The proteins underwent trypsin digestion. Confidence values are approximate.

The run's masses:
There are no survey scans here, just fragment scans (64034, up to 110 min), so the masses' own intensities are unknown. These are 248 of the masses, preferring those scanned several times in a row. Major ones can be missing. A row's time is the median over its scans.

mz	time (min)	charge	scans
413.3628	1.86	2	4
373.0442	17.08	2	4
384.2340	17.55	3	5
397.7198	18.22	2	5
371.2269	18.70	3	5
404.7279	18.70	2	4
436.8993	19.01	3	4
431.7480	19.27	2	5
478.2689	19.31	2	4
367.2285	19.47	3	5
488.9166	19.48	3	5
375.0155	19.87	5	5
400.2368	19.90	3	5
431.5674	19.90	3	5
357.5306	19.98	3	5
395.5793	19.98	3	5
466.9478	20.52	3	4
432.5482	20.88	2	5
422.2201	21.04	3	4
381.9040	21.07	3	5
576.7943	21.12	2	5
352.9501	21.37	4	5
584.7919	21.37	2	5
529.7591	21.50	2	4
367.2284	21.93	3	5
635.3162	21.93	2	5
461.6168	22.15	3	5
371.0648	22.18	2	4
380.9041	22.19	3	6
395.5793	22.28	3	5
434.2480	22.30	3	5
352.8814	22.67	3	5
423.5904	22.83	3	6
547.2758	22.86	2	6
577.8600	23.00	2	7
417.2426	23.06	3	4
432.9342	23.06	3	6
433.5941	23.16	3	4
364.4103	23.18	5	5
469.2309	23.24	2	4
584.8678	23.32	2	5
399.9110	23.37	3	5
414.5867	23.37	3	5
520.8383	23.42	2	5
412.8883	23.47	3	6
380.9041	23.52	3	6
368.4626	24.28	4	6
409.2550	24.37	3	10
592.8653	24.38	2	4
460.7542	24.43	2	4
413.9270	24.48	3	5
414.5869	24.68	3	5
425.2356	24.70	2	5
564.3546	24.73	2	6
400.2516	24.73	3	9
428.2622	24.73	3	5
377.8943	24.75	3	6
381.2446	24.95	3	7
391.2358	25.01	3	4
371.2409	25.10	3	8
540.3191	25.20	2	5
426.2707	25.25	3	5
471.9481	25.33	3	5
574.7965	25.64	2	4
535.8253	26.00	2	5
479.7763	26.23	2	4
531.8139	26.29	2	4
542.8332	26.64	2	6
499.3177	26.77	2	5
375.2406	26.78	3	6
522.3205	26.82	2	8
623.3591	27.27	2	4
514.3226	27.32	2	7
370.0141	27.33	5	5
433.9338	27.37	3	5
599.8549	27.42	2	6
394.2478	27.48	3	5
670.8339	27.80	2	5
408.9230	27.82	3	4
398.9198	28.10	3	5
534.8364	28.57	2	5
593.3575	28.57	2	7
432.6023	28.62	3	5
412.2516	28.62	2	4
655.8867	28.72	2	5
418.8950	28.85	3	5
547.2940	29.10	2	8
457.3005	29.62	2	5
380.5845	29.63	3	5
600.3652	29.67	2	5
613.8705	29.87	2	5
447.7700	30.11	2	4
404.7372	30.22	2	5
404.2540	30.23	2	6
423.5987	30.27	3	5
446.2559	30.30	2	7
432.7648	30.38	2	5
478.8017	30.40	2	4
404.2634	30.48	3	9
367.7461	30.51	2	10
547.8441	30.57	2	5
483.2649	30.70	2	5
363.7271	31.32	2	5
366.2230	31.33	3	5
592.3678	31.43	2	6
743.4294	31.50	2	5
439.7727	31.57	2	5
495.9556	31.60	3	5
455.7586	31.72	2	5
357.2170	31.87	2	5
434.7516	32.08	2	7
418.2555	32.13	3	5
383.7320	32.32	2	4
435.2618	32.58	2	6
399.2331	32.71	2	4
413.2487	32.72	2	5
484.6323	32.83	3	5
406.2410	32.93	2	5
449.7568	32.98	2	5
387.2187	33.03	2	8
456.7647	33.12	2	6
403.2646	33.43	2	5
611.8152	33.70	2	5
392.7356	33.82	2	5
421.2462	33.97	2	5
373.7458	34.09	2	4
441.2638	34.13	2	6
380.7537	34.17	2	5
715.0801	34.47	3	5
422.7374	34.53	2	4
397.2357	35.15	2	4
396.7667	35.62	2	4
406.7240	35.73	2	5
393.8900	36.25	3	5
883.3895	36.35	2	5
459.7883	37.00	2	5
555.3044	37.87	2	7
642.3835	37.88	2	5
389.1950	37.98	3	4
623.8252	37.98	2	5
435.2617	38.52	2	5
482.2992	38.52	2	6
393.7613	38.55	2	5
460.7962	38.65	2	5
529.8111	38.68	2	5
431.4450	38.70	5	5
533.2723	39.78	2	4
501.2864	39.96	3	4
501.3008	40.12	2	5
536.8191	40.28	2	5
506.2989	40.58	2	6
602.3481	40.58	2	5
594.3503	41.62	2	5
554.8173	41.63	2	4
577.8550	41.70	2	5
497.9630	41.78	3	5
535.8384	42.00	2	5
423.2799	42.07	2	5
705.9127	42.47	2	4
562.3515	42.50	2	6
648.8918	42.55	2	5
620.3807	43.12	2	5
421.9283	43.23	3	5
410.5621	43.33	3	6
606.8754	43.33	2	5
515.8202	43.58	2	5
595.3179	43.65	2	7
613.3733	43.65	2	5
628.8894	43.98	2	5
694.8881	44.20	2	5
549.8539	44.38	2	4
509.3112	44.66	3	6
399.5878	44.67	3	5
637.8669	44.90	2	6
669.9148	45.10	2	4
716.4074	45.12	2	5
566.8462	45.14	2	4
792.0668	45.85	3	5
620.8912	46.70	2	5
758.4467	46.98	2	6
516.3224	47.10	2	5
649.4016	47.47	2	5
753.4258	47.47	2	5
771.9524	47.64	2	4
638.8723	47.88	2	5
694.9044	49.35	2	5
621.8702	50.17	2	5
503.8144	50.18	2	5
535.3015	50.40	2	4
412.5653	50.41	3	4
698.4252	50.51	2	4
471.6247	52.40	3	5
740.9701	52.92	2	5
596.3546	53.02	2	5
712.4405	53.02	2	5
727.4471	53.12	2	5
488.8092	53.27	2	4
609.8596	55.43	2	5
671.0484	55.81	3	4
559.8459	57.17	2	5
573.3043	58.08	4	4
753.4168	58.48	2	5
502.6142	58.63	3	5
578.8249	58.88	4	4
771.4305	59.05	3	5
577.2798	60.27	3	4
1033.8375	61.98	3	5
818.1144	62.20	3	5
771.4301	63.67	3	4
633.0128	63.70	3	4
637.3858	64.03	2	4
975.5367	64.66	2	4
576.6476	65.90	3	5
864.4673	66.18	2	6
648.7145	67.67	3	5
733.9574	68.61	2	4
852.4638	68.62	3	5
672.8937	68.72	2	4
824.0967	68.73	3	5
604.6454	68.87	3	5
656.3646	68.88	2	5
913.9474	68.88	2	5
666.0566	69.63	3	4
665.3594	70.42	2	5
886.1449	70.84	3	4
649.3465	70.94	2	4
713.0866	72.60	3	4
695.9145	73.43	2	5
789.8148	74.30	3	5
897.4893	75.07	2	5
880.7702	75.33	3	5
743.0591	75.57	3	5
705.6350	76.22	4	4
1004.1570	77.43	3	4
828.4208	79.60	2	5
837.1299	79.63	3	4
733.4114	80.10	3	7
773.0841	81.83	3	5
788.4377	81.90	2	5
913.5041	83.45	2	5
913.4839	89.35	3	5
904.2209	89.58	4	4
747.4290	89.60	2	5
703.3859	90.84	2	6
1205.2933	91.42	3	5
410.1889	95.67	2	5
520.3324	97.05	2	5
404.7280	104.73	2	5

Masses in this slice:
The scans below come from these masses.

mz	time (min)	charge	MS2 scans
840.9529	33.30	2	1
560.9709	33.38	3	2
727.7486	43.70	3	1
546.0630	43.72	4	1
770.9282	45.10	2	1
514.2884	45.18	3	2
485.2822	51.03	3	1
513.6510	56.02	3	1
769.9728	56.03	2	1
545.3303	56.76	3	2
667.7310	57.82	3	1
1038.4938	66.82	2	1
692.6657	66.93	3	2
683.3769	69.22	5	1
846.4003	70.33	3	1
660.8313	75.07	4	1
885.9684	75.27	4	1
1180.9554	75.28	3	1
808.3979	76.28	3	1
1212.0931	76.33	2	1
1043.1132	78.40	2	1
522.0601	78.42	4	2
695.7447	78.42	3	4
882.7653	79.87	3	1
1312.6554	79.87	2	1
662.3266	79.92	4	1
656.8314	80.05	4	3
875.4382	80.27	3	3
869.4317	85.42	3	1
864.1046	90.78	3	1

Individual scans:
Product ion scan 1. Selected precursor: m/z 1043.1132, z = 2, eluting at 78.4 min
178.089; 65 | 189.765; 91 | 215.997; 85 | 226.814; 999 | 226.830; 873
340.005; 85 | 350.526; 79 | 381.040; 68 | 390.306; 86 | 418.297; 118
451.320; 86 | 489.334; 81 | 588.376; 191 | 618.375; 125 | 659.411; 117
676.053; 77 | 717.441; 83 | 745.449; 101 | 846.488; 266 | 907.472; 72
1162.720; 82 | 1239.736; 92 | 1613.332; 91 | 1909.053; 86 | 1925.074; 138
Peptide matches:
1. [TMTpro]-LAEVEPALAEVAHK[TMTpro], 99%
Matched peaks: 451.320 [y1]; 588.376 [y2]; 659.411 [y3]; 1239.736 [y9]; 418.297 [b1]; 489.334 [b2]; 618.375 [b3]; 717.441 [b4]; 846.488 [b5]; 390.306 [a1]

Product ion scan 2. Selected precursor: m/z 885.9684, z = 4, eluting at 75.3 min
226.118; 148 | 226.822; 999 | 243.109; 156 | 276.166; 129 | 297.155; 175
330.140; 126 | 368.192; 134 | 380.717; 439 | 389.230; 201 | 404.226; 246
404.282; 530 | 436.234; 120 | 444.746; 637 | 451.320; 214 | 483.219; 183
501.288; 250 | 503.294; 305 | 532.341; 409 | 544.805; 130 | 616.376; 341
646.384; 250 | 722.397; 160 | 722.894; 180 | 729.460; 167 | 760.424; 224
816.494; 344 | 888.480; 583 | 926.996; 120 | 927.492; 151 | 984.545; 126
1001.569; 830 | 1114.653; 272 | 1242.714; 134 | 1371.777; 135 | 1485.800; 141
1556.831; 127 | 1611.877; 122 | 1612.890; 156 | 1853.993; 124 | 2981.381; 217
Peptide matches:
1. [TMTpro]-VQNNQISGGQLGGMPQAADQQLNASIIVQTR, 99%
Matched peaks: 276.166 [y2]; 404.226 [y3]; 503.294 [y4]; 616.376 [y5]; 729.460 [y6]; 816.494 [y7]; 501.288 [y9 2+]; 1114.653 [y10]; 1242.714 [y11]; 1485.800 [y13]; 1556.831 [y14]; 926.996 [y17 2+]; 404.282 [b1]; 532.341 [b2]; 646.384 [b3]; 760.424 [b4]; 888.480 [b5]; 1001.569 [b6]; 984.545 [b6-NH3]; 226.118 [int. PQ]; 243.109 [int. QN]; 297.155 [int. PQA]; 330.140 [int. SGGQ]; 368.192 [int. PQAA]; 483.219 [int. PQAAD]; 927.492 [y17 2+ M+1]

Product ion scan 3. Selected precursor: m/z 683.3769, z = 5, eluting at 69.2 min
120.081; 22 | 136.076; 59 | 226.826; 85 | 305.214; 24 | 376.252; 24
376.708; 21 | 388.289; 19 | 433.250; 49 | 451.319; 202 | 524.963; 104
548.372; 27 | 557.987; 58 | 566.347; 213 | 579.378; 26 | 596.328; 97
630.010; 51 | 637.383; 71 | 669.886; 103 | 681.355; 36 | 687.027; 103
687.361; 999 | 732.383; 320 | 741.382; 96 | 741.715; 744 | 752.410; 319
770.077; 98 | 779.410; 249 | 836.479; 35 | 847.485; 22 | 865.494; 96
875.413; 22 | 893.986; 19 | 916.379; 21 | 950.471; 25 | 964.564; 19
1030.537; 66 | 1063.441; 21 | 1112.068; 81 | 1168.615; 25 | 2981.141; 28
Peptide matches:
1. [TMTpro]-HK[TMTpro]AEYTPHVDTGDYIIVLN[Deamidated]ADK[TMTpro], 99%
Matched peaks: 451.319 [y1]; 566.347 [y2]; 637.383 [y3]; 752.410 [y4]; 376.708 [y4 2+]; 865.494 [y5]; 433.250 [y5 2+]; 964.564 [y6]; 669.886 [b6 2+]; 524.963 [b8 3+]; 836.479 [b9 2+]; 557.987 [b9 3+]; 893.986 [b10 2+]; 596.328 [b10 3+]; 630.010 [b11 3+]; 1030.537 [b13 2+]; 687.361 [b13 3+]; 1112.068 [b14 2+]; 741.715 [b14 3+]; 1168.615 [b15 2+]; 779.410 [b15 3+]; 847.485 [y5-H2O]; 136.076 [Imm-Y]; 305.214 [whole tag]

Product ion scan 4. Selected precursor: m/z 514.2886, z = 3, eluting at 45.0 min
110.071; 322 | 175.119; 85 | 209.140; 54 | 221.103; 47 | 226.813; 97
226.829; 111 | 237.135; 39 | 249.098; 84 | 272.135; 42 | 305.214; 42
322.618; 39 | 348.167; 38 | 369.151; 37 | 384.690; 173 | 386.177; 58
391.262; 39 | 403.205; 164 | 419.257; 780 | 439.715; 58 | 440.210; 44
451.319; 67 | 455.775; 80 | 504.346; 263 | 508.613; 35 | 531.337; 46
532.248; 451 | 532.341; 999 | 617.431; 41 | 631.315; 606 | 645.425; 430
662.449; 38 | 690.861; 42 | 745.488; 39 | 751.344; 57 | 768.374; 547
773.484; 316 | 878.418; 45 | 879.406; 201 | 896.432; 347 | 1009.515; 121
Peptide matches:
1. [TMTpro]-NIIQHVENNR, 99%
Matched peaks: 175.119 [y1]; 403.205 [y3]; 532.248 [y4]; 631.315 [y5]; 768.374 [y6]; 384.690 [y6 2+]; 896.432 [y7]; 1009.515 [y8]; 419.257 [b1]; 532.341 [b2]; 645.425 [b3]; 773.484 [b4]; 455.775 [b5 2+]; 272.135 [y2-NH3]; 386.177 [y3-NH3]; 751.344 [y6-NH3]; 878.418 [y7-H2O]; 879.406 [y7-NH3]; 439.715 [y7-H2O 2+]; 440.210 [y7-NH3 2+]; 391.262 [a1]; 504.346 [a2]; 617.431 [a3]; 745.488 [a4]; 508.613 [precursor-NH3 3+]; 209.140 [int. HV-CO]; 237.135 [int. HV]; 110.071 [Imm-H]; 305.214 [whole tag]

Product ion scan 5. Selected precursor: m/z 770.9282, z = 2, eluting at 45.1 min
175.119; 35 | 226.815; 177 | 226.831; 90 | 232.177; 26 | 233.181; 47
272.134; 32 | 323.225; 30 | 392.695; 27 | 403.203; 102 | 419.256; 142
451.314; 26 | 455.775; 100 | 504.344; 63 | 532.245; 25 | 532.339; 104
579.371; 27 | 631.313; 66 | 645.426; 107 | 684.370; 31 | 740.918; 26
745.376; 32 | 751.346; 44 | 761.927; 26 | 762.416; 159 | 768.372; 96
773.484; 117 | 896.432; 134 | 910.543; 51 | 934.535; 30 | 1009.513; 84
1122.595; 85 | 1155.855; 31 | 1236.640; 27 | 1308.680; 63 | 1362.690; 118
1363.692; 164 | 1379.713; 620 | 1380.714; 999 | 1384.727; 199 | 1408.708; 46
Same neutral mass as scan 4, at another charge and at about the same time. Recurring here: scan 4's b5 2+, y1, y3, y4, y5, y6, y7 and y8.
Peptide matches:
1. [TMTpro]-NIIQHVENNR, 99%
Matched peaks: 175.119 [y1]; 403.203 [y3]; 532.245 [y4]; 631.313 [y5]; 768.372 [y6]; 896.432 [y7]; 1009.513 [y8]; 1122.595 [y9]; 419.256 [b1]; 532.339 [b2]; 645.426 [b3]; 773.484 [b4]; 910.543 [b5]; 455.775 [b5 2+]; 272.134 [y2-NH3]; 751.346 [y6-NH3]; 504.344 [a2]; 761.927 [precursor-H2O 2+]; 762.416 [precursor-NH3 2+]

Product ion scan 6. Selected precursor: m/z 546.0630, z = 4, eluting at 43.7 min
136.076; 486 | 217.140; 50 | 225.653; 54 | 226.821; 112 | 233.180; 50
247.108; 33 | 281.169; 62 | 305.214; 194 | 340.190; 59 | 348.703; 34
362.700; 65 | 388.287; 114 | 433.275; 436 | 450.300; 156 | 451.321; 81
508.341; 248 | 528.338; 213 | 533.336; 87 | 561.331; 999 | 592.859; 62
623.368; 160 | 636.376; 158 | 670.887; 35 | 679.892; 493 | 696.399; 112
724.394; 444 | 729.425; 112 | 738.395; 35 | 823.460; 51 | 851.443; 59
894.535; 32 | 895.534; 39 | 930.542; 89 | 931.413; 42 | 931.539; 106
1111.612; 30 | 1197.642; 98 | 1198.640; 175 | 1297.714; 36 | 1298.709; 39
Peptide matches:
1. [TMTpro]-QQYVSSEK[TMTpro]DGK[TMTpro], 99%
Matched peaks: 451.321 [y1]; 508.341 [y2]; 623.368 [y3]; 528.338 [y4 2+]; 592.859 [y5 2+]; 636.376 [y6 2+]; 679.892 [y7 2+]; 729.425 [y8 2+]; 433.275 [b1]; 561.331 [b2]; 724.394 [b3]; 823.460 [b4]; 670.887 [y7-H2O 2+]; 533.336 [a2]; 696.399 [a3]; 136.076 [Imm-Y]; 305.214 [whole tag]

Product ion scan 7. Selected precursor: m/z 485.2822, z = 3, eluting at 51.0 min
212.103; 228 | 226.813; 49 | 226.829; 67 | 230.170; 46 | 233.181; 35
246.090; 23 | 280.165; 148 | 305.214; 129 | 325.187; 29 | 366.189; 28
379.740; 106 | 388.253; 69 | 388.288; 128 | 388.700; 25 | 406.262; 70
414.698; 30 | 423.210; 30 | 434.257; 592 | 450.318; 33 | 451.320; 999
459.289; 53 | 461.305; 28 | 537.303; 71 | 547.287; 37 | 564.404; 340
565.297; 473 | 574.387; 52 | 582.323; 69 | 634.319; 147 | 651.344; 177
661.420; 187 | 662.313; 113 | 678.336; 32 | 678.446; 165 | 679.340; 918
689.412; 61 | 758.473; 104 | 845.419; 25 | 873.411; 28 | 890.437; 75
Peptide matches:
1. [TMTpro]-EMNPNIK[TMTpro], 99%
Matched peaks: 451.320 [y1]; 564.404 [y2]; 678.446 [y3]; 388.253 [y4 2+]; 434.257 [b1]; 565.297 [b2]; 679.340 [b3]; 890.437 [b5]; 661.420 [y3-NH3]; 758.473 [y4-NH3]; 379.740 [y4-NH3 2+]; 547.287 [b2-H2O]; 662.313 [b3-NH3]; 873.411 [b5-NH3]; 406.262 [a1]; 537.303 [a2]; 651.344 [a3]; 212.103 [int. NP]; 246.090 [int. MN]; 325.187 [int. PNI]; 305.214 [whole tag]

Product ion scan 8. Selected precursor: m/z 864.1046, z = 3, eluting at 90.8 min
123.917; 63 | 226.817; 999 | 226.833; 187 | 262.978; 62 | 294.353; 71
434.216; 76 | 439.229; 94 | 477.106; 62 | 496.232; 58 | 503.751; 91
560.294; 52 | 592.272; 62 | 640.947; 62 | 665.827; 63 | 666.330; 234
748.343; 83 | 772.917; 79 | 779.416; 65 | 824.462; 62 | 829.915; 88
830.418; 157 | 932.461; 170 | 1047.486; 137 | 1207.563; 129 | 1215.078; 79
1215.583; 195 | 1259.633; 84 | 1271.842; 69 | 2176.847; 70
Peptide matches:
1. [TMTpro]-WDRDELPDVIDALANEMQR, 90%
Matched peaks: 434.216 [y3]; 748.343 [y6]; 932.461 [y8]; 1047.486 [y9]; 1259.633 [y11]; 439.229 [b4 2+]; 503.751 [b5 2+]; 560.294 [b6 2+]; 666.330 [b8 2+]; 829.915 [b11 2+]; 830.418 [b11 2+ M+1]

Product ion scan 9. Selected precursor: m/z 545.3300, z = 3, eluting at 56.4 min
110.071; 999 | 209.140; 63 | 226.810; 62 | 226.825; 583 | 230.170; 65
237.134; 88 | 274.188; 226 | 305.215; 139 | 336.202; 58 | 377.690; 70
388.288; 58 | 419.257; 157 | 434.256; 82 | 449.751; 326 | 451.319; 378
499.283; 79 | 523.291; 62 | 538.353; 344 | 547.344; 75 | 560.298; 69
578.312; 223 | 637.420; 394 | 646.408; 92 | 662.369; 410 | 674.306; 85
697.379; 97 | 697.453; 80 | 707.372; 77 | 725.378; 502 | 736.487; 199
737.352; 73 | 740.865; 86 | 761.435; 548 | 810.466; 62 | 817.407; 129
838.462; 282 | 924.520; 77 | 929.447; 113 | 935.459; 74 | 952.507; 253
Peptide matches:
1. [TMTpro]-EIN[Deamidated]VHVVSK[TMTpro], 99%
Matched peaks: 451.319 [y1]; 538.353 [y2]; 637.420 [y3]; 736.487 [y4]; 434.256 [b1]; 547.344 [b2]; 662.369 [b3]; 761.435 [b4]; 449.751 [b5 2+]; 499.283 [b6 2+]; 209.140 [int. VH-CO]; 237.134 [int. VH]; 336.202 [int. VHV]; 110.071 [Imm-H]; 305.215 [whole tag]

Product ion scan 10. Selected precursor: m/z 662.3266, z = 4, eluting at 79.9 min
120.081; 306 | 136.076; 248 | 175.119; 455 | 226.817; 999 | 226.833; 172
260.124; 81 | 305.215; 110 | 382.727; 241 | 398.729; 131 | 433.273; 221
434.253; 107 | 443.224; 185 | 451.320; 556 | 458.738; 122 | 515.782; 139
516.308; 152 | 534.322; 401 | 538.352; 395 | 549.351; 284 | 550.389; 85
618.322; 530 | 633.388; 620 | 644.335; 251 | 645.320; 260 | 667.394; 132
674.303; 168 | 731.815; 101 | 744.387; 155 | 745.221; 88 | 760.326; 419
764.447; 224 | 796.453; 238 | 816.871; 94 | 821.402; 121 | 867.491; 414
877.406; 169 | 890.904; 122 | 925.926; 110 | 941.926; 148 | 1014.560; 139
Peptide matches:
1. [TMTpro]-QTVYAFLGDGEMDEPESK[TMTpro] and a sodium ion in place of a proton (+21.982 Da), position not fixed by the fragments, 90%
Matched peaks: 451.320 [y1]; 538.352 [y2]; 667.394 [y3]; 764.447 [y4]; 382.727 [y4 2+]; 674.303 [y9 2+]; 731.815 [y10 2+]; 760.326 [y11 2+]; 816.871 [y12 2+]; 925.926 [y14 2+]; 433.273 [b1]; 534.322 [b2]; 633.388 [b3]; 796.453 [b4]; 867.491 [b5]; 1014.560 [b6]; 516.308 [b2-H2O]; 120.081 [Imm-F]; 136.076 [Imm-Y]; 305.215 [whole tag]

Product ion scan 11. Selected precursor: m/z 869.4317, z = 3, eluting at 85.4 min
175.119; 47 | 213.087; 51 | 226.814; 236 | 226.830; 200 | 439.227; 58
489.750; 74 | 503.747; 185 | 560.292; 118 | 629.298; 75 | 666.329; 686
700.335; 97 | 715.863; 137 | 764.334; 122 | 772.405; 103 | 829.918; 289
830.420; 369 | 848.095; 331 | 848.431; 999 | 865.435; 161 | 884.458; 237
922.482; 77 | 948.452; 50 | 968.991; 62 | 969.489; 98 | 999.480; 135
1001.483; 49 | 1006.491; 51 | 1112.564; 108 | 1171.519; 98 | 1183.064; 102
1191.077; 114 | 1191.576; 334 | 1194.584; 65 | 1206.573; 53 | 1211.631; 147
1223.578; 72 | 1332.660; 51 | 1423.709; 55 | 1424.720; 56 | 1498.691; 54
Against scan 8, the neutral mass is about 15.98 Da heavier. Shared peaks include that scan's b4 2+, b5 2+, b6 2+, b8 2+ and b11 2+. Moved by the same mass: that scan's y6 to 764.334, y8 to 948.452.
Peptide matches:
1. [TMTpro]-WDRDELPDVIDALANEM[Oxidation]QR, 99%
Matched peaks: 175.119 [y1]; 764.334 [y6]; 948.452 [y8]; 439.227 [b4 2+]; 1006.491 [b5]; 503.747 [b5 2+]; 560.292 [b6 2+]; 666.329 [b8 2+]; 715.863 [b9 2+]; 772.405 [b10 2+]; 829.918 [b11 2+]; 865.435 [b12 2+]; 629.298 [y5-CH4SO]; 700.335 [y6-CH4SO]; 884.458 [y8-CH4SO]; 999.480 [y9-CH4SO]; 1112.564 [y10-CH4SO]; 1211.631 [y11-CH4SO]; 1423.709 [y13-CH4SO]; 848.095 [precursor-CH4SO 3+]; 830.420 [b11 2+ M+1]; 1424.720 [y13-CH4SO M+1]

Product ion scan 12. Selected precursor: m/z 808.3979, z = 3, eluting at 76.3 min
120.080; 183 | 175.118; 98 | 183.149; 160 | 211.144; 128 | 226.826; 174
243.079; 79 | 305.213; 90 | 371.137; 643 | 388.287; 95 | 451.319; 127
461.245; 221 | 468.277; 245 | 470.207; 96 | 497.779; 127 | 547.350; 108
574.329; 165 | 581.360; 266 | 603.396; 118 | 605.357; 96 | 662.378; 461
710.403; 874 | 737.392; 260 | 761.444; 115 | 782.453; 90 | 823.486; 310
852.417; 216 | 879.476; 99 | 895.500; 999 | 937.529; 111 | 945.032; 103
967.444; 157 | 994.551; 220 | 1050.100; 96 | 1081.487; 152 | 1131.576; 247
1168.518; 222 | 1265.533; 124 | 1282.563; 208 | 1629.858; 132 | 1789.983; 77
Peptide matches:
1. [TMTpro]-YLEINGFNSNDDYINTAR, 99%
Matched peaks: 175.118 [y1]; 461.245 [y4]; 574.329 [y5]; 737.392 [y6]; 852.417 [y7]; 967.444 [y8]; 1081.487 [y9]; 1168.518 [y10]; 1282.563 [y11]; 468.277 [b1]; 581.360 [b2]; 710.403 [b3]; 823.486 [b4]; 937.529 [b5]; 994.551 [b6]; 1265.533 [y11-NH3]; 120.080 [Imm-F]; 305.213 [whole tag]

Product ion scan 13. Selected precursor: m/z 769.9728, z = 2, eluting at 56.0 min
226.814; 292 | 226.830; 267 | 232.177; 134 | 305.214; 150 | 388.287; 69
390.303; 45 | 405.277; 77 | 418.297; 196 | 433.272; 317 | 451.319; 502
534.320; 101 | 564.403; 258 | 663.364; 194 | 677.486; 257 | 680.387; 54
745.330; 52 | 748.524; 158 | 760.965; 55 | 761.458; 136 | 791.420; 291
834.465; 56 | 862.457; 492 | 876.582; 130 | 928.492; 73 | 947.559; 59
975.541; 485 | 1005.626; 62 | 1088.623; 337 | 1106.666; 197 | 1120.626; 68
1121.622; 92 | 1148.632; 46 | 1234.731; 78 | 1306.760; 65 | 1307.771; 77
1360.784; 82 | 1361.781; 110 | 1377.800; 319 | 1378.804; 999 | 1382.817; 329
Peptide matches:
1. [TMTpro]-QTEQALLK[TMTpro], 99%
Matched peaks: 451.319 [y1]; 564.403 [y2]; 677.486 [y3]; 748.524 [y4]; 876.582 [y5]; 1005.626 [y6]; 1106.666 [y7]; 433.272 [b1]; 534.320 [b2]; 663.364 [b3]; 791.420 [b4]; 862.457 [b5]; 975.541 [b6]; 1088.623 [b7]; 405.277 [a1]; 834.465 [a5]; 760.965 [precursor-H2O 2+]; 761.458 [precursor-NH3 2+]; 305.214 [whole tag]

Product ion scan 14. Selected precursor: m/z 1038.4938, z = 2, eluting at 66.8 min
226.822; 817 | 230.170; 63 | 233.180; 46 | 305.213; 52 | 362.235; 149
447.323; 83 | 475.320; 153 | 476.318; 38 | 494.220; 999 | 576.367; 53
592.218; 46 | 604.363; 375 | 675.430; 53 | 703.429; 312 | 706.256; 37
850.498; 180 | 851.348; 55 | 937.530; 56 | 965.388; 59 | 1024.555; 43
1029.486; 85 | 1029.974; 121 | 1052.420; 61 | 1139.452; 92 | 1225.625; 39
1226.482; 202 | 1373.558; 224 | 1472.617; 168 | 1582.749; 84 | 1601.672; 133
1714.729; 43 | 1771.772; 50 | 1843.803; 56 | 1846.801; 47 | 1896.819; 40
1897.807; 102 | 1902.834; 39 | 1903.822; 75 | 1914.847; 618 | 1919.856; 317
Peptide matches:
1. [TMTpro]-GIEVFSSSNQNDGMMR, 99%
Matched peaks: 494.220 [y4]; 851.348 [y7]; 965.388 [y8]; 1052.420 [y9]; 1139.452 [y10]; 1226.482 [y11]; 1373.558 [y12]; 1472.617 [y13]; 1601.672 [y14]; 1714.729 [y15]; 362.235 [b1]; 475.320 [b2]; 604.363 [b3]; 703.429 [b4]; 850.498 [b5]; 937.530 [b6]; 1024.555 [b7]; 1225.625 [b9]; 1582.749 [b12]; 592.218 [y5-NH3]; 706.256 [y6-NH3]; 447.323 [a2]; 576.367 [a3]; 675.430 [a4]; 1029.486 [precursor-H2O 2+]; 1029.974 [precursor-NH3 2+]; 305.213 [whole tag]

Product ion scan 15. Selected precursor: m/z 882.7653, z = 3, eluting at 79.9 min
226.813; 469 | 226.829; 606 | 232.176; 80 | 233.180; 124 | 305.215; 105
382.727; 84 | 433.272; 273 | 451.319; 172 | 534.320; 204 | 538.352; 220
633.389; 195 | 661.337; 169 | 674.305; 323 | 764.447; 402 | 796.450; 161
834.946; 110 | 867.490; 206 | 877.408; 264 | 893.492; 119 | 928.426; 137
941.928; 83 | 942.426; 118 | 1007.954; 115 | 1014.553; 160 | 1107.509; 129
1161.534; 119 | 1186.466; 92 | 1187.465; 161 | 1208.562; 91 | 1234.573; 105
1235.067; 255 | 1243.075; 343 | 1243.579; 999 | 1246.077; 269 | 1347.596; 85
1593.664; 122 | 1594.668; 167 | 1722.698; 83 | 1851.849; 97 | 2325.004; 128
Same neutral mass as scan 10, at another charge and at about the same time. A modification may sit on another residue here, which would move the fragments between the two sites. The peaks in common include scan 10's b4, b5, b6, y1, y2, y4, y4 2+ and y9 2+.
Peptide matches:
1. [TMTpro]-QTVYAFLGDGEMDEPESK[TMTpro] with a sodium ion in place of a proton (+21.982 Da); the site is not settled, 90%
Matched peaks: 451.319 [y1]; 538.352 [y2]; 764.447 [y4]; 382.727 [y4 2+]; 893.492 [y5]; 1161.534 [y7]; 1347.596 [y9]; 674.305 [y9 2+]; 1107.509 [y17 2+]; 433.272 [b1]; 534.320 [b2]; 633.389 [b3]; 796.450 [b4]; 867.490 [b5]; 1014.553 [b6]; 305.215 [whole tag]

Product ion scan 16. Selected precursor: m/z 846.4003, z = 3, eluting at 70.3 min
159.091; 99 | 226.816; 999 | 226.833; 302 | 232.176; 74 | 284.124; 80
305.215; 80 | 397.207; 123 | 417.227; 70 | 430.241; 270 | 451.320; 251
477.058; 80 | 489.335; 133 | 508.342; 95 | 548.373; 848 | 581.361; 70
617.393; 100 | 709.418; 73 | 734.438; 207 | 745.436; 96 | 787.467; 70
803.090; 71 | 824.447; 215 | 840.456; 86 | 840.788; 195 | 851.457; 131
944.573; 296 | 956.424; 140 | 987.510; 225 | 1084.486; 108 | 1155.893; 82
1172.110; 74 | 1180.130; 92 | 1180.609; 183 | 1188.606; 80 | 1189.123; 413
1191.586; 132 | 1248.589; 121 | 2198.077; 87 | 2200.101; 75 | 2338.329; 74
Peptide matches:
1. [TMTpro]-ALQSM[Oxidation]WETWQEMHEPGTR, 90%
Matched peaks: 430.241 [y4]; 956.424 [y8]; 1084.486 [y9]; 489.335 [b2]; 617.393 [b3]; 851.457 [b5]; 787.467 [b5-CH4SO]; 159.091 [Imm-W]; 305.215 [whole tag]

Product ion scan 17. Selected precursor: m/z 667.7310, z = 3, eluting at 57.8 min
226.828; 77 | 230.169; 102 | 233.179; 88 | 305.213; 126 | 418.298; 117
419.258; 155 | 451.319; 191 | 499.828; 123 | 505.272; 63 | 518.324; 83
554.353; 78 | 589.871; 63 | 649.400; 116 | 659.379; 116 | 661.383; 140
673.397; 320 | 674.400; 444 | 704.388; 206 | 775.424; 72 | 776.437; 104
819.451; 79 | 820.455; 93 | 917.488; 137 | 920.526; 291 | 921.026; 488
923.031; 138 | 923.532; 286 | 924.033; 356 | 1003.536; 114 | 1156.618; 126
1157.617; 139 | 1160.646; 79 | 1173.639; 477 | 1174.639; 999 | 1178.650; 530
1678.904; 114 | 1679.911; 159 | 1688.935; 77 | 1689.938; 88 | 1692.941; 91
Peptide matches:
1. [TMTpro]-NVADALDK[TMTpro]DK[TMTpro], 90%
Matched peaks: 451.319 [y1]; 499.828 [y3 2+]; 649.400 [y6 2+]; 419.258 [b1]; 518.324 [b2]; 704.388 [b4]; 775.424 [b5]; 1003.536 [b7]; 305.213 [whole tag]

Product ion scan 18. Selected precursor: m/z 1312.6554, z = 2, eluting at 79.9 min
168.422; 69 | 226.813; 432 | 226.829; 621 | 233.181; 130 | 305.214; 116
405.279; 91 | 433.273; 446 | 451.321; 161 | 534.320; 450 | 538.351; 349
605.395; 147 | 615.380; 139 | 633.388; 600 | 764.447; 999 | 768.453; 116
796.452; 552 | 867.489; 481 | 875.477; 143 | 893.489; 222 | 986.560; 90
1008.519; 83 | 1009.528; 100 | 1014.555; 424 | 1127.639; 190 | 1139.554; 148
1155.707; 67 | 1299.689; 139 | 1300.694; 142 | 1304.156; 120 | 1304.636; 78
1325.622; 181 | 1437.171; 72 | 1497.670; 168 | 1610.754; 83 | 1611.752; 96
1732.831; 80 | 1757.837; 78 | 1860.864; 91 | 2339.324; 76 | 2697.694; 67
Relative to scan 15, the neutral mass is about 21.98 Da lighter. Recurring here: that scan's b3, b4, b5, b6, y1, y2, y4 and y5. Shifted by that mass: scan 15's y7 to 1139.554, y9 to 1325.622.
Peptide matches:
1. [TMTpro]-QTVYAFLGDGEMDEPESK[TMTpro], 99%
Matched peaks: 451.321 [y1]; 538.351 [y2]; 764.447 [y4]; 893.489 [y5]; 1008.519 [y6]; 1139.554 [y7]; 1325.622 [y9]; 1497.670 [y11]; 1610.754 [y12]; 1757.837 [y13]; 433.273 [b1]; 534.320 [b2]; 633.388 [b3]; 796.452 [b4]; 867.489 [b5]; 1014.555 [b6]; 1127.639 [b7]; 1299.689 [b9]; 1860.864 [b14]; 875.477 [y5-H2O]; 615.380 [b3-H2O]; 405.279 [a1]; 605.395 [a3]; 768.453 [a4]; 986.560 [a6]; 305.214 [whole tag]; 1009.528 [y6 M+1]; 1300.694 [b9 M+1]; 1611.752 [y12 M+1]

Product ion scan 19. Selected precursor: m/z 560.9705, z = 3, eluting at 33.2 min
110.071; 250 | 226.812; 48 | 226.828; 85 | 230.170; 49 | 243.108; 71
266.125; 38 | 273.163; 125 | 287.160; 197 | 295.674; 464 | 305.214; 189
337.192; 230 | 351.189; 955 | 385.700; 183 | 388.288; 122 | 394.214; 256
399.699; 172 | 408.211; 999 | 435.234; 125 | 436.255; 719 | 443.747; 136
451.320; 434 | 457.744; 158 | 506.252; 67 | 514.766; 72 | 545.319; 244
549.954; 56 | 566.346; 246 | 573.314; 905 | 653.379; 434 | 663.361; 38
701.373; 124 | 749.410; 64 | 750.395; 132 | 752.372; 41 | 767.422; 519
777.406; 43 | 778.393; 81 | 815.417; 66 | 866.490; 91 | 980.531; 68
Peptide matches:
1. [TMTpro]-MHQNVNSDK[TMTpro], 99%
Matched peaks: 451.320 [y1]; 566.346 [y2]; 653.379 [y3]; 767.422 [y4]; 866.490 [y5]; 980.531 [y6]; 436.255 [b1]; 573.314 [b2]; 287.160 [b2 2+]; 701.373 [b3]; 351.189 [b3 2+]; 815.417 [b4]; 408.211 [b4 2+]; 457.744 [b5 2+]; 514.766 [b6 2+]; 749.410 [y4-H2O]; 750.395 [y4-NH3]; 399.699 [b4-NH3 2+]; 506.252 [b6-NH3 2+]; 545.319 [a2]; 243.108 [int. QN]; 266.125 [int. HQ]; 110.071 [Imm-H]; 305.214 [whole tag]

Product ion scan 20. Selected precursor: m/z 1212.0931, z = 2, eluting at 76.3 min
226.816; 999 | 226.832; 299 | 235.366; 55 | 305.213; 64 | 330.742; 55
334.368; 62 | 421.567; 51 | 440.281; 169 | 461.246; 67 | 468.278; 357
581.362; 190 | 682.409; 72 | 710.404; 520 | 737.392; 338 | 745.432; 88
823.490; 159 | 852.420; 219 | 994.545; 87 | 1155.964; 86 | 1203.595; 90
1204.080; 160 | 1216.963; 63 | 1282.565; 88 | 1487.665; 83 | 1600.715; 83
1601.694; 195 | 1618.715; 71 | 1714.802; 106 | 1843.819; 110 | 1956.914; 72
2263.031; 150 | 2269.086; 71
Same neutral mass as scan 12, in a different charge state and at about the same time. Shared peaks include that scan's b2, b3, b4, b6, y4, y6, y7 and y11.
Peptide matches:
1. [TMTpro]-YLEINGFNSNDDYINTAR, 99%
Matched peaks: 461.246 [y4]; 737.392 [y6]; 852.420 [y7]; 1282.565 [y11]; 468.278 [b1]; 581.362 [b2]; 710.404 [b3]; 823.490 [b4]; 994.545 [b6]; 440.281 [a1]; 682.409 [a3]; 305.213 [whole tag]

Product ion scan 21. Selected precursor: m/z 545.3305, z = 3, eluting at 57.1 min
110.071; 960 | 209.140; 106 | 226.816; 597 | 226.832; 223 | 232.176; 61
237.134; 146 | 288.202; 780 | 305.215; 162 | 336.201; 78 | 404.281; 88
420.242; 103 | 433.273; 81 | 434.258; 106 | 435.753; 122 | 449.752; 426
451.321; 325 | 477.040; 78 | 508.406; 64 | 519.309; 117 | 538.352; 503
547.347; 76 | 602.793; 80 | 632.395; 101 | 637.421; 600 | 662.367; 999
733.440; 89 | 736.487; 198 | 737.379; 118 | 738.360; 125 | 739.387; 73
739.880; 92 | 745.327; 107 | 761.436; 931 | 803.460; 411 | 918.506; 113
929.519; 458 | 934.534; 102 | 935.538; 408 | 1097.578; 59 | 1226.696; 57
The same precursor as scan 9. Recurring here: scan 9's b2, b3, b4, b5 2+, y1, y2, y3 and y4.
Peptide matches:
1. [TMTpro]-EIN[Deamidated]VHVVSK[TMTpro], 99%
Matched peaks: 451.321 [y1]; 538.352 [y2]; 637.421 [y3]; 736.487 [y4]; 434.258 [b1]; 547.347 [b2]; 662.367 [b3]; 761.436 [b4]; 449.752 [b5 2+]; 733.440 [a4]; 209.140 [int. VH-CO]; 237.134 [int. VH]; 336.201 [int. VHV]; 110.071 [Imm-H]; 305.215 [whole tag]

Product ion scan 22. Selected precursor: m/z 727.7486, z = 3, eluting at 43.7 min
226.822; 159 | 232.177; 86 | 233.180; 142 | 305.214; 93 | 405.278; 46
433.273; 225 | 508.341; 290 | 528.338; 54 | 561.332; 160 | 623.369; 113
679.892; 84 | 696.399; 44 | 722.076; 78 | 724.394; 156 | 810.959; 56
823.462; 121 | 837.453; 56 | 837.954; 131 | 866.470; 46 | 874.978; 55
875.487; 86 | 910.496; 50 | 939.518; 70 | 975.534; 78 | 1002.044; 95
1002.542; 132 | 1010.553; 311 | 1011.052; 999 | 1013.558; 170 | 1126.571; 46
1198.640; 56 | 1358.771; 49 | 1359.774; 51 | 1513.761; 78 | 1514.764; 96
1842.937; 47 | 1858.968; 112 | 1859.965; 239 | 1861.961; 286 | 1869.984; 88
Same neutral mass as scan 6, in a different charge state and at about the same time. Shared peaks include scan 6's b1, b2, b3, b4, y2, y3, y4 2+ and y7 2+.
Peptide matches:
1. [TMTpro]-QQYVSSEK[TMTpro]DGK[TMTpro], 99%
Matched peaks: 508.341 [y2]; 623.369 [y3]; 528.338 [y4 2+]; 1358.771 [y7]; 679.892 [y7 2+]; 810.959 [y9 2+]; 433.273 [b1]; 561.332 [b2]; 724.394 [b3]; 823.462 [b4]; 910.496 [b5]; 1126.571 [b7]; 837.453 [b9 2+]; 866.470 [y10-NH3 2+]; 405.278 [a1]; 696.399 [a3]; 722.076 [precursor-NH3 3+]; 305.214 [whole tag]; 1359.774 [y7 M+1]

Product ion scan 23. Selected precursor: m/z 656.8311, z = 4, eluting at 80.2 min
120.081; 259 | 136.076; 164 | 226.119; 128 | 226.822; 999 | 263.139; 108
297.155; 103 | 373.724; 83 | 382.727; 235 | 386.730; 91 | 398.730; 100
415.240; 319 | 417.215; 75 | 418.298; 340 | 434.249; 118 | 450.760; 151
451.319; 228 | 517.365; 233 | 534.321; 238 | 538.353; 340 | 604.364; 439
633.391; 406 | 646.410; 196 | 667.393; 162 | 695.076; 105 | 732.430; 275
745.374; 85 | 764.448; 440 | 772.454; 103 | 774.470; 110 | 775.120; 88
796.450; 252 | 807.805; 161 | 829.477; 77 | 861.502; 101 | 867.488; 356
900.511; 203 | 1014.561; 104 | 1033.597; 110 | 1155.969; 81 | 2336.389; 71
The same neutral mass as scan 18, at another charge and at about the same time. The peaks in common include that scan's b2, b3, b4, b5, b6, y1, y2 and y4.
Peptide matches:
1. [TMTpro]-QTVYAFLGDGEMDEPESK[TMTpro], 99%
Matched peaks: 451.319 [y1]; 538.353 [y2]; 667.393 [y3]; 764.448 [y4]; 382.727 [y4 2+]; 534.321 [b2]; 633.391 [b3]; 796.450 [b4]; 867.488 [b5]; 1014.561 [b6]; 373.724 [y4-H2O 2+]; 120.081 [Imm-F]; 136.076 [Imm-Y]

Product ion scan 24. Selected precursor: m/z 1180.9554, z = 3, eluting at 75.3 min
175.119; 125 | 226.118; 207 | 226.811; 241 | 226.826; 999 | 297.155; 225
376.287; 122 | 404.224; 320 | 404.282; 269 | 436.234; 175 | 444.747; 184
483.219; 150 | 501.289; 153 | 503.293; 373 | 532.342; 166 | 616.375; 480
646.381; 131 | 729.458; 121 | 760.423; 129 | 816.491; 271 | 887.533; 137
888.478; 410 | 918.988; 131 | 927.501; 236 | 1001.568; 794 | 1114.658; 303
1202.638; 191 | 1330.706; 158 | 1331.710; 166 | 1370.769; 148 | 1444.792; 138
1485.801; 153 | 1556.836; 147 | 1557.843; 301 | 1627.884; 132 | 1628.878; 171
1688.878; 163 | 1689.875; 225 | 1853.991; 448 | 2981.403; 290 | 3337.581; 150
The same neutral mass as scan 2, in a different charge state and at about the same time. Shared peaks include scan 2's y4, y5, y6, y7, y9 2+, y10, y13 and y14.
Peptide matches:
1. [TMTpro]-VQNNQISGGQLGGMPQAADQQLNASIIVQTR, 99%
Matched peaks: 175.119 [y1]; 404.224 [y3]; 503.293 [y4]; 616.375 [y5]; 729.458 [y6]; 816.491 [y7]; 887.533 [y8]; 501.289 [y9 2+]; 1114.658 [y10]; 1370.769 [y12]; 1485.801 [y13]; 1556.836 [y14]; 1627.884 [y15]; 404.282 [b1]; 532.342 [b2]; 646.381 [b3]; 760.423 [b4]; 888.478 [b5]; 1001.568 [b6]; 1202.638 [b9]; 1330.706 [b10]; 1557.843 [b13]; 1688.878 [b14]; 376.287 [a1]; 226.118 [int. PQ]; 297.155 [int. PQA]; 483.219 [int. PQAAD]; 1331.710 [b10 M+1]; 1628.878 [y15 M+1]; 1689.875 [b14 M+1]

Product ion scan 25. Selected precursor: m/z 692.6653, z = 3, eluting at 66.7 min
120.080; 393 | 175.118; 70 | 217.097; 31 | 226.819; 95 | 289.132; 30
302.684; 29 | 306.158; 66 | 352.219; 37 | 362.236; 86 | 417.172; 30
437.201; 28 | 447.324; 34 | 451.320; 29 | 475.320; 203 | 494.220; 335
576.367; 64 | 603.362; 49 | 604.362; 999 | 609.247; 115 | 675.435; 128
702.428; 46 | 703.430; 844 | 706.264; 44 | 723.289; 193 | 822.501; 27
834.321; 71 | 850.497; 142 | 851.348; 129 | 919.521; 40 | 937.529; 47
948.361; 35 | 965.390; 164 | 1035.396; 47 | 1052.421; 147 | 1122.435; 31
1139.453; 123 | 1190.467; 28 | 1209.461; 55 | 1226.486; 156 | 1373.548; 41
Same neutral mass as scan 14, in a different charge state and at about the same time. Shared peaks include that scan's b6, y4, y7, y8, y9, y10, y11 and y12.
Peptide matches:
1. [TMTpro]-GIEVFSSSNQNDGMMR, 99%
Matched peaks: 175.118 [y1]; 306.158 [y2]; 437.201 [y3]; 494.220 [y4]; 609.247 [y5]; 723.289 [y6]; 851.348 [y7]; 965.390 [y8]; 1052.421 [y9]; 1139.453 [y10]; 1226.486 [y11]; 1373.548 [y12]; 362.236 [b1]; 475.320 [b2]; 604.362 [b3]; 703.430 [b4]; 850.497 [b5]; 937.529 [b6]; 289.132 [y2-NH3]; 706.264 [y6-NH3]; 834.321 [y7-NH3]; 417.172 [y7-H2O 2+]; 948.361 [y8-NH3]; 1035.396 [y9-NH3]; 1122.435 [y10-NH3]; 1209.461 [y11-NH3]; 919.521 [b6-H2O]; 447.324 [a2]; 576.367 [a3]; 675.435 [a4]; 822.501 [a5]; 120.080 [Imm-F]

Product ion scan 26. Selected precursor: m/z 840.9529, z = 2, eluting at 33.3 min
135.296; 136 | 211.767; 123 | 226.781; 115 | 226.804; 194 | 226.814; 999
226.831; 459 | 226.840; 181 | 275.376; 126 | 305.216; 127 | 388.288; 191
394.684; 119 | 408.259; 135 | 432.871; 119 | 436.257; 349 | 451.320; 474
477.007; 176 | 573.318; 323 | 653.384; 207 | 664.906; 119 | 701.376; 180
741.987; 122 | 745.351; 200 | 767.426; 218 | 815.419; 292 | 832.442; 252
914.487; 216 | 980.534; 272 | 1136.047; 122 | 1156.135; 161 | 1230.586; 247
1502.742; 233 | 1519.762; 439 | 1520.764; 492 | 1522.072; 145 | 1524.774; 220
Same neutral mass as scan 19, in a different charge state and at about the same time. The peaks in common include scan 19's b1, b2, b3, b4, y1, y3, y4 and y6.
Peptide matches:
1. [TMTpro]-MHQNVNSDK[TMTpro], 99%
Matched peaks: 451.320 [y1]; 653.384 [y3]; 767.426 [y4]; 980.534 [y6]; 436.257 [b1]; 573.318 [b2]; 701.376 [b3]; 815.419 [b4]; 914.487 [b5]; 1230.586 [b8]; 408.259 [a1]; 832.442 [precursor-NH3 2+]; 305.216 [whole tag]

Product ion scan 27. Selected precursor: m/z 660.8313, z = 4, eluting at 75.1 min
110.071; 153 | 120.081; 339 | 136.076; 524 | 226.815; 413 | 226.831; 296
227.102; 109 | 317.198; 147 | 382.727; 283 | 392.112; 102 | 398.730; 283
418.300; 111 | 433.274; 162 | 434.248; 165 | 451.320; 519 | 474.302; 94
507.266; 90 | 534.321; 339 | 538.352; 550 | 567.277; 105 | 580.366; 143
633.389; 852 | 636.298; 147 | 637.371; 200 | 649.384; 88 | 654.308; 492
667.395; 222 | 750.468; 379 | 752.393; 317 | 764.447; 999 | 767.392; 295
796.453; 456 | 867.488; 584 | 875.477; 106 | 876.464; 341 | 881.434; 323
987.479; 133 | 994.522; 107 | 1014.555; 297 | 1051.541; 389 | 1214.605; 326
Compared with scan 18, the neutral mass is about 16.00 Da heavier. Shared peaks include scan 18's b2, b3, b4, b5, b6, y1, y2 and y4.
Peptide matches:
1. [TMTpro]-QTVYAFLGDGEM[Oxidation]DEPESK[TMTpro], 99%
Matched peaks: 451.320 [y1]; 538.352 [y2]; 667.395 [y3]; 764.447 [y4]; 382.727 [y4 2+]; 433.274 [b1]; 534.321 [b2]; 633.389 [b3]; 796.453 [b4]; 867.488 [b5]; 1014.555 [b6]; 649.384 [y3-H2O]; 875.477 [y5-H2O]; 876.464 [y5-NH3]; 227.102 [int. EP]; 392.112 [int. EM[Oxidation]D]; 120.081 [Imm-F]; 136.076 [Imm-Y]
Probable second peptide in the scan: [TMTpro]-DM[Oxidation]SLYGLEDYTVVR, charge 3, m/z 661.00; its peaks: 474.302 [y4]; 567.277 [b2]; 654.308 [b3]; 752.393 [y6]; 767.392 [b4]; 881.434 [y7]; 987.479 [b6]; 994.522 [y8]; 1051.541 [y9]; 1214.605 [y10]

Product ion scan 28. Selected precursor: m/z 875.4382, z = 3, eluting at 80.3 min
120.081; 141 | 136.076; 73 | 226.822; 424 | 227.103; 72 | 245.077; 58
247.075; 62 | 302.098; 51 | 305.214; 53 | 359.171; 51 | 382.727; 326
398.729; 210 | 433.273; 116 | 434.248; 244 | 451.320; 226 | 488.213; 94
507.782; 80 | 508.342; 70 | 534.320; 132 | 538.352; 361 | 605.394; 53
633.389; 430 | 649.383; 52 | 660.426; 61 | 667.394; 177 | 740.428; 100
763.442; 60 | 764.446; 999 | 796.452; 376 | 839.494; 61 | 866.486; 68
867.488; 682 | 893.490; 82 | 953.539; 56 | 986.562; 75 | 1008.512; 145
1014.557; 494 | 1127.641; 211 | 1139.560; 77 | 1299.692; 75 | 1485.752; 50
The same neutral mass as scan 23, in a different charge state and at about the same time. Shared peaks include scan 23's b4, b5, b6, y1, y2, y3, y4 and y4 2+.
Peptide matches:
1. [TMTpro]-QTVYAFLGDGEMDEPESK[TMTpro], 99%
Matched peaks: 451.320 [y1]; 538.352 [y2]; 667.394 [y3]; 764.446 [y4]; 382.727 [y4 2+]; 893.490 [y5]; 1008.512 [y6]; 1139.560 [y7]; 433.273 [b1]; 534.320 [b2]; 633.389 [b3]; 796.452 [b4]; 867.488 [b5]; 1014.557 [b6]; 1127.641 [b7]; 1299.692 [b9]; 1485.752 [b11]; 649.383 [y3-H2O]; 605.394 [a3]; 839.494 [a5]; 986.562 [a6]; 227.103 [int. EP]; 245.077 [int. DE]; 247.075 [int. MD]; 302.098 [int. DGE]; 120.081 [Imm-F]; 136.076 [Imm-Y]; 305.214 [whole tag]

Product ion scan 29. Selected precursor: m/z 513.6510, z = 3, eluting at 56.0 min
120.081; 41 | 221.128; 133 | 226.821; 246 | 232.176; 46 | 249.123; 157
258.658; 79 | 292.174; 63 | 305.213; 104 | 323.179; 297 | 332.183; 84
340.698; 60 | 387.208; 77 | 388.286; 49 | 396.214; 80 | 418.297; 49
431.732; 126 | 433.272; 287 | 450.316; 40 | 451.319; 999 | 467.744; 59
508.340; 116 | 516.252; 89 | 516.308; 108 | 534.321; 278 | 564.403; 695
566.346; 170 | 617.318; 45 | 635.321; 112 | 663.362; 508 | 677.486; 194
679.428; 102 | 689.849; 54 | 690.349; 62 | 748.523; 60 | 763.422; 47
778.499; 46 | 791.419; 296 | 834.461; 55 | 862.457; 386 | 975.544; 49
Same neutral mass as scan 13, in a different charge state and at about the same time. Recurring here: scan 13's b3, b4, b5, b6, y1, y2, y3 and y4.
Peptide matches:
1. [TMTpro]-QTEQALLK[TMTpro], 99%
Matched peaks: 451.319 [y1]; 564.403 [y2]; 677.486 [y3]; 748.523 [y4]; 433.272 [b1]; 534.321 [b2]; 663.362 [b3]; 791.419 [b4]; 862.457 [b5]; 975.544 [b6]; 516.308 [b2-H2O]; 763.422 [a4]; 834.461 [a5]; 305.213 [whole tag]

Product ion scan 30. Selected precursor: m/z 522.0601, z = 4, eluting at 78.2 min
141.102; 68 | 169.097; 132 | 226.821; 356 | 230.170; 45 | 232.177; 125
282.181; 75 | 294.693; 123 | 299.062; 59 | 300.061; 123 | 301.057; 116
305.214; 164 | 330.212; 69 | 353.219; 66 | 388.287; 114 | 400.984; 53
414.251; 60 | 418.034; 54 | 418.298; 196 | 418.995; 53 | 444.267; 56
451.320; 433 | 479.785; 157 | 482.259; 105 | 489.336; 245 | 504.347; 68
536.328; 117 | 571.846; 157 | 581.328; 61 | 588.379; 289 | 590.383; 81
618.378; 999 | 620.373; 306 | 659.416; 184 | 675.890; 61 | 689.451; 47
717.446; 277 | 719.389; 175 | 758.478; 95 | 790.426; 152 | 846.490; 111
The same neutral mass as scan 1, in a different charge state and at about the same time. Shared peaks include that scan's b1, b2, b3, b4, b5, y1, y2 and y3.
Peptide matches:
1. [TMTpro]-LAEVEPALAEVAHK[TMTpro], 99%
Matched peaks: 451.320 [y1]; 588.379 [y2]; 294.693 [y2 2+]; 659.416 [y3]; 330.212 [y3 2+]; 758.478 [y4]; 444.267 [y5 2+]; 479.785 [y6 2+]; 536.328 [y7 2+]; 571.846 [y8 2+]; 620.373 [y9 2+]; 418.298 [b1]; 489.336 [b2]; 618.378 [b3]; 717.446 [b4]; 846.490 [b5]; 675.890 [y10-H2O 2+]; 590.383 [a3]; 689.451 [a4]; 141.102 [int. PA-CO]; 169.097 [int. PA]; 282.181 [int. PAL]; 353.219 [int. PALA]; 482.259 [int. PALAE]; 581.328 [int. PALAEV]; 305.214 [whole tag]

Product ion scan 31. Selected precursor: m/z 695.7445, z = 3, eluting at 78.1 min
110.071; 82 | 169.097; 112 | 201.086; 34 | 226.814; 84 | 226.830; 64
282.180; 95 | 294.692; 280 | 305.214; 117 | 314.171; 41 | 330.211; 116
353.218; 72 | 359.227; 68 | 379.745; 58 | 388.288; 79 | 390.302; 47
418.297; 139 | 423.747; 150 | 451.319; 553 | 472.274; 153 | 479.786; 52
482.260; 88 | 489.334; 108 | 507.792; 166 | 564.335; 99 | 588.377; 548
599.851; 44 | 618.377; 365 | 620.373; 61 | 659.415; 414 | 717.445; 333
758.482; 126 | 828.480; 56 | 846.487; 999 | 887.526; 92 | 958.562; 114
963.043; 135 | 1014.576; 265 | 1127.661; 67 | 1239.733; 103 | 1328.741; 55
Same neutral mass as scan 1, at another charge and at about the same time. Recurring here: scan 1's b2, b3, b4, b5, y1, y2, y3 and y9.
Peptide matches:
1. [TMTpro]-LAEVEPALAEVAHK[TMTpro], 99%
Matched peaks: 451.319 [y1]; 588.377 [y2]; 294.692 [y2 2+]; 659.415 [y3]; 330.211 [y3 2+]; 758.482 [y4]; 379.745 [y4 2+]; 887.526 [y5]; 958.562 [y6]; 479.786 [y6 2+]; 1239.733 [y9]; 620.373 [y9 2+]; 418.297 [b1]; 489.334 [b2]; 618.377 [b3]; 717.445 [b4]; 846.487 [b5]; 1014.576 [b7]; 1127.661 [b8]; 828.480 [b5-H2O]; 390.302 [a1]; 169.097 [int. PA]; 201.086 [int. AE]; 282.180 [int. PAL]; 314.171 [int. LAE]; 353.218 [int. PALA]; 482.260 [int. PALAE]; 110.071 [Imm-H]; 305.214 [whole tag]

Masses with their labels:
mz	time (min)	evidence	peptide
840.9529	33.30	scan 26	[TMTpro]-MHQNVNSDK[TMTpro]
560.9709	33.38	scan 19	[TMTpro]-MHQNVNSDK[TMTpro]
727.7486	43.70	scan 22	[TMTpro]-QQYVSSEK[TMTpro]DGK[TMTpro]
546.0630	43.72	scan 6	[TMTpro]-QQYVSSEK[TMTpro]DGK[TMTpro]
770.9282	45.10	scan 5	[TMTpro]-NIIQHVENNR
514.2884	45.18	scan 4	[TMTpro]-NIIQHVENNR
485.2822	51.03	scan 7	[TMTpro]-EMNPNIK[TMTpro]
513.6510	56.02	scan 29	[TMTpro]-QTEQALLK[TMTpro]
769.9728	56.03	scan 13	[TMTpro]-QTEQALLK[TMTpro]
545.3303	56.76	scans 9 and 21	[TMTpro]-EIN[Deamidated]VHVVSK[TMTpro]
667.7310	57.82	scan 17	[TMTpro]-NVADALDK[TMTpro]DK[TMTpro]
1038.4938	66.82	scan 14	[TMTpro]-GIEVFSSSNQNDGMMR
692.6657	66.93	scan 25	[TMTpro]-GIEVFSSSNQNDGMMR
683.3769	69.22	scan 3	[TMTpro]-HK[TMTpro]AEYTPHVDTGDYIIVLN[Deamidated]ADK[TMTpro]
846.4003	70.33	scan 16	[TMTpro]-ALQSM[Oxidation]WETWQEMHEPGTR
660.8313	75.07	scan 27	[TMTpro]-QTVYAFLGDGEM[Oxidation]DEPESK[TMTpro]
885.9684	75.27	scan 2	[TMTpro]-VQNNQISGGQLGGMPQAADQQLNASIIVQTR
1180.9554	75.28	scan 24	[TMTpro]-VQNNQISGGQLGGMPQAADQQLNASIIVQTR
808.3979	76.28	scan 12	[TMTpro]-YLEINGFNSNDDYINTAR
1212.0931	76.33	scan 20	[TMTpro]-YLEINGFNSNDDYINTAR
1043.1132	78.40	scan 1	[TMTpro]-LAEVEPALAEVAHK[TMTpro]
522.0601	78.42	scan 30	[TMTpro]-LAEVEPALAEVAHK[TMTpro]
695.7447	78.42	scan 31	[TMTpro]-LAEVEPALAEVAHK[TMTpro]
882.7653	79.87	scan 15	[TMTpro]-QTVYAFLGDGEMDEPESK[TMTpro] plus a sodium ion in place of a proton (+21.982 Da), site not determined
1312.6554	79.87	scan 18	[TMTpro]-QTVYAFLGDGEMDEPESK[TMTpro]
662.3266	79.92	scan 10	[TMTpro]-QTVYAFLGDGEMDEPESK[TMTpro] + a sodium ion in place of a proton (+21.982 Da) (site open)
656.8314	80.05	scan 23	[TMTpro]-QTVYAFLGDGEMDEPESK[TMTpro]
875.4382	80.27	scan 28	[TMTpro]-QTVYAFLGDGEMDEPESK[TMTpro]
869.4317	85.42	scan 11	[TMTpro]-WDRDELPDVIDALANEM[Oxidation]QR
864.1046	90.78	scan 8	[TMTpro]-WDRDELPDVIDALANEMQR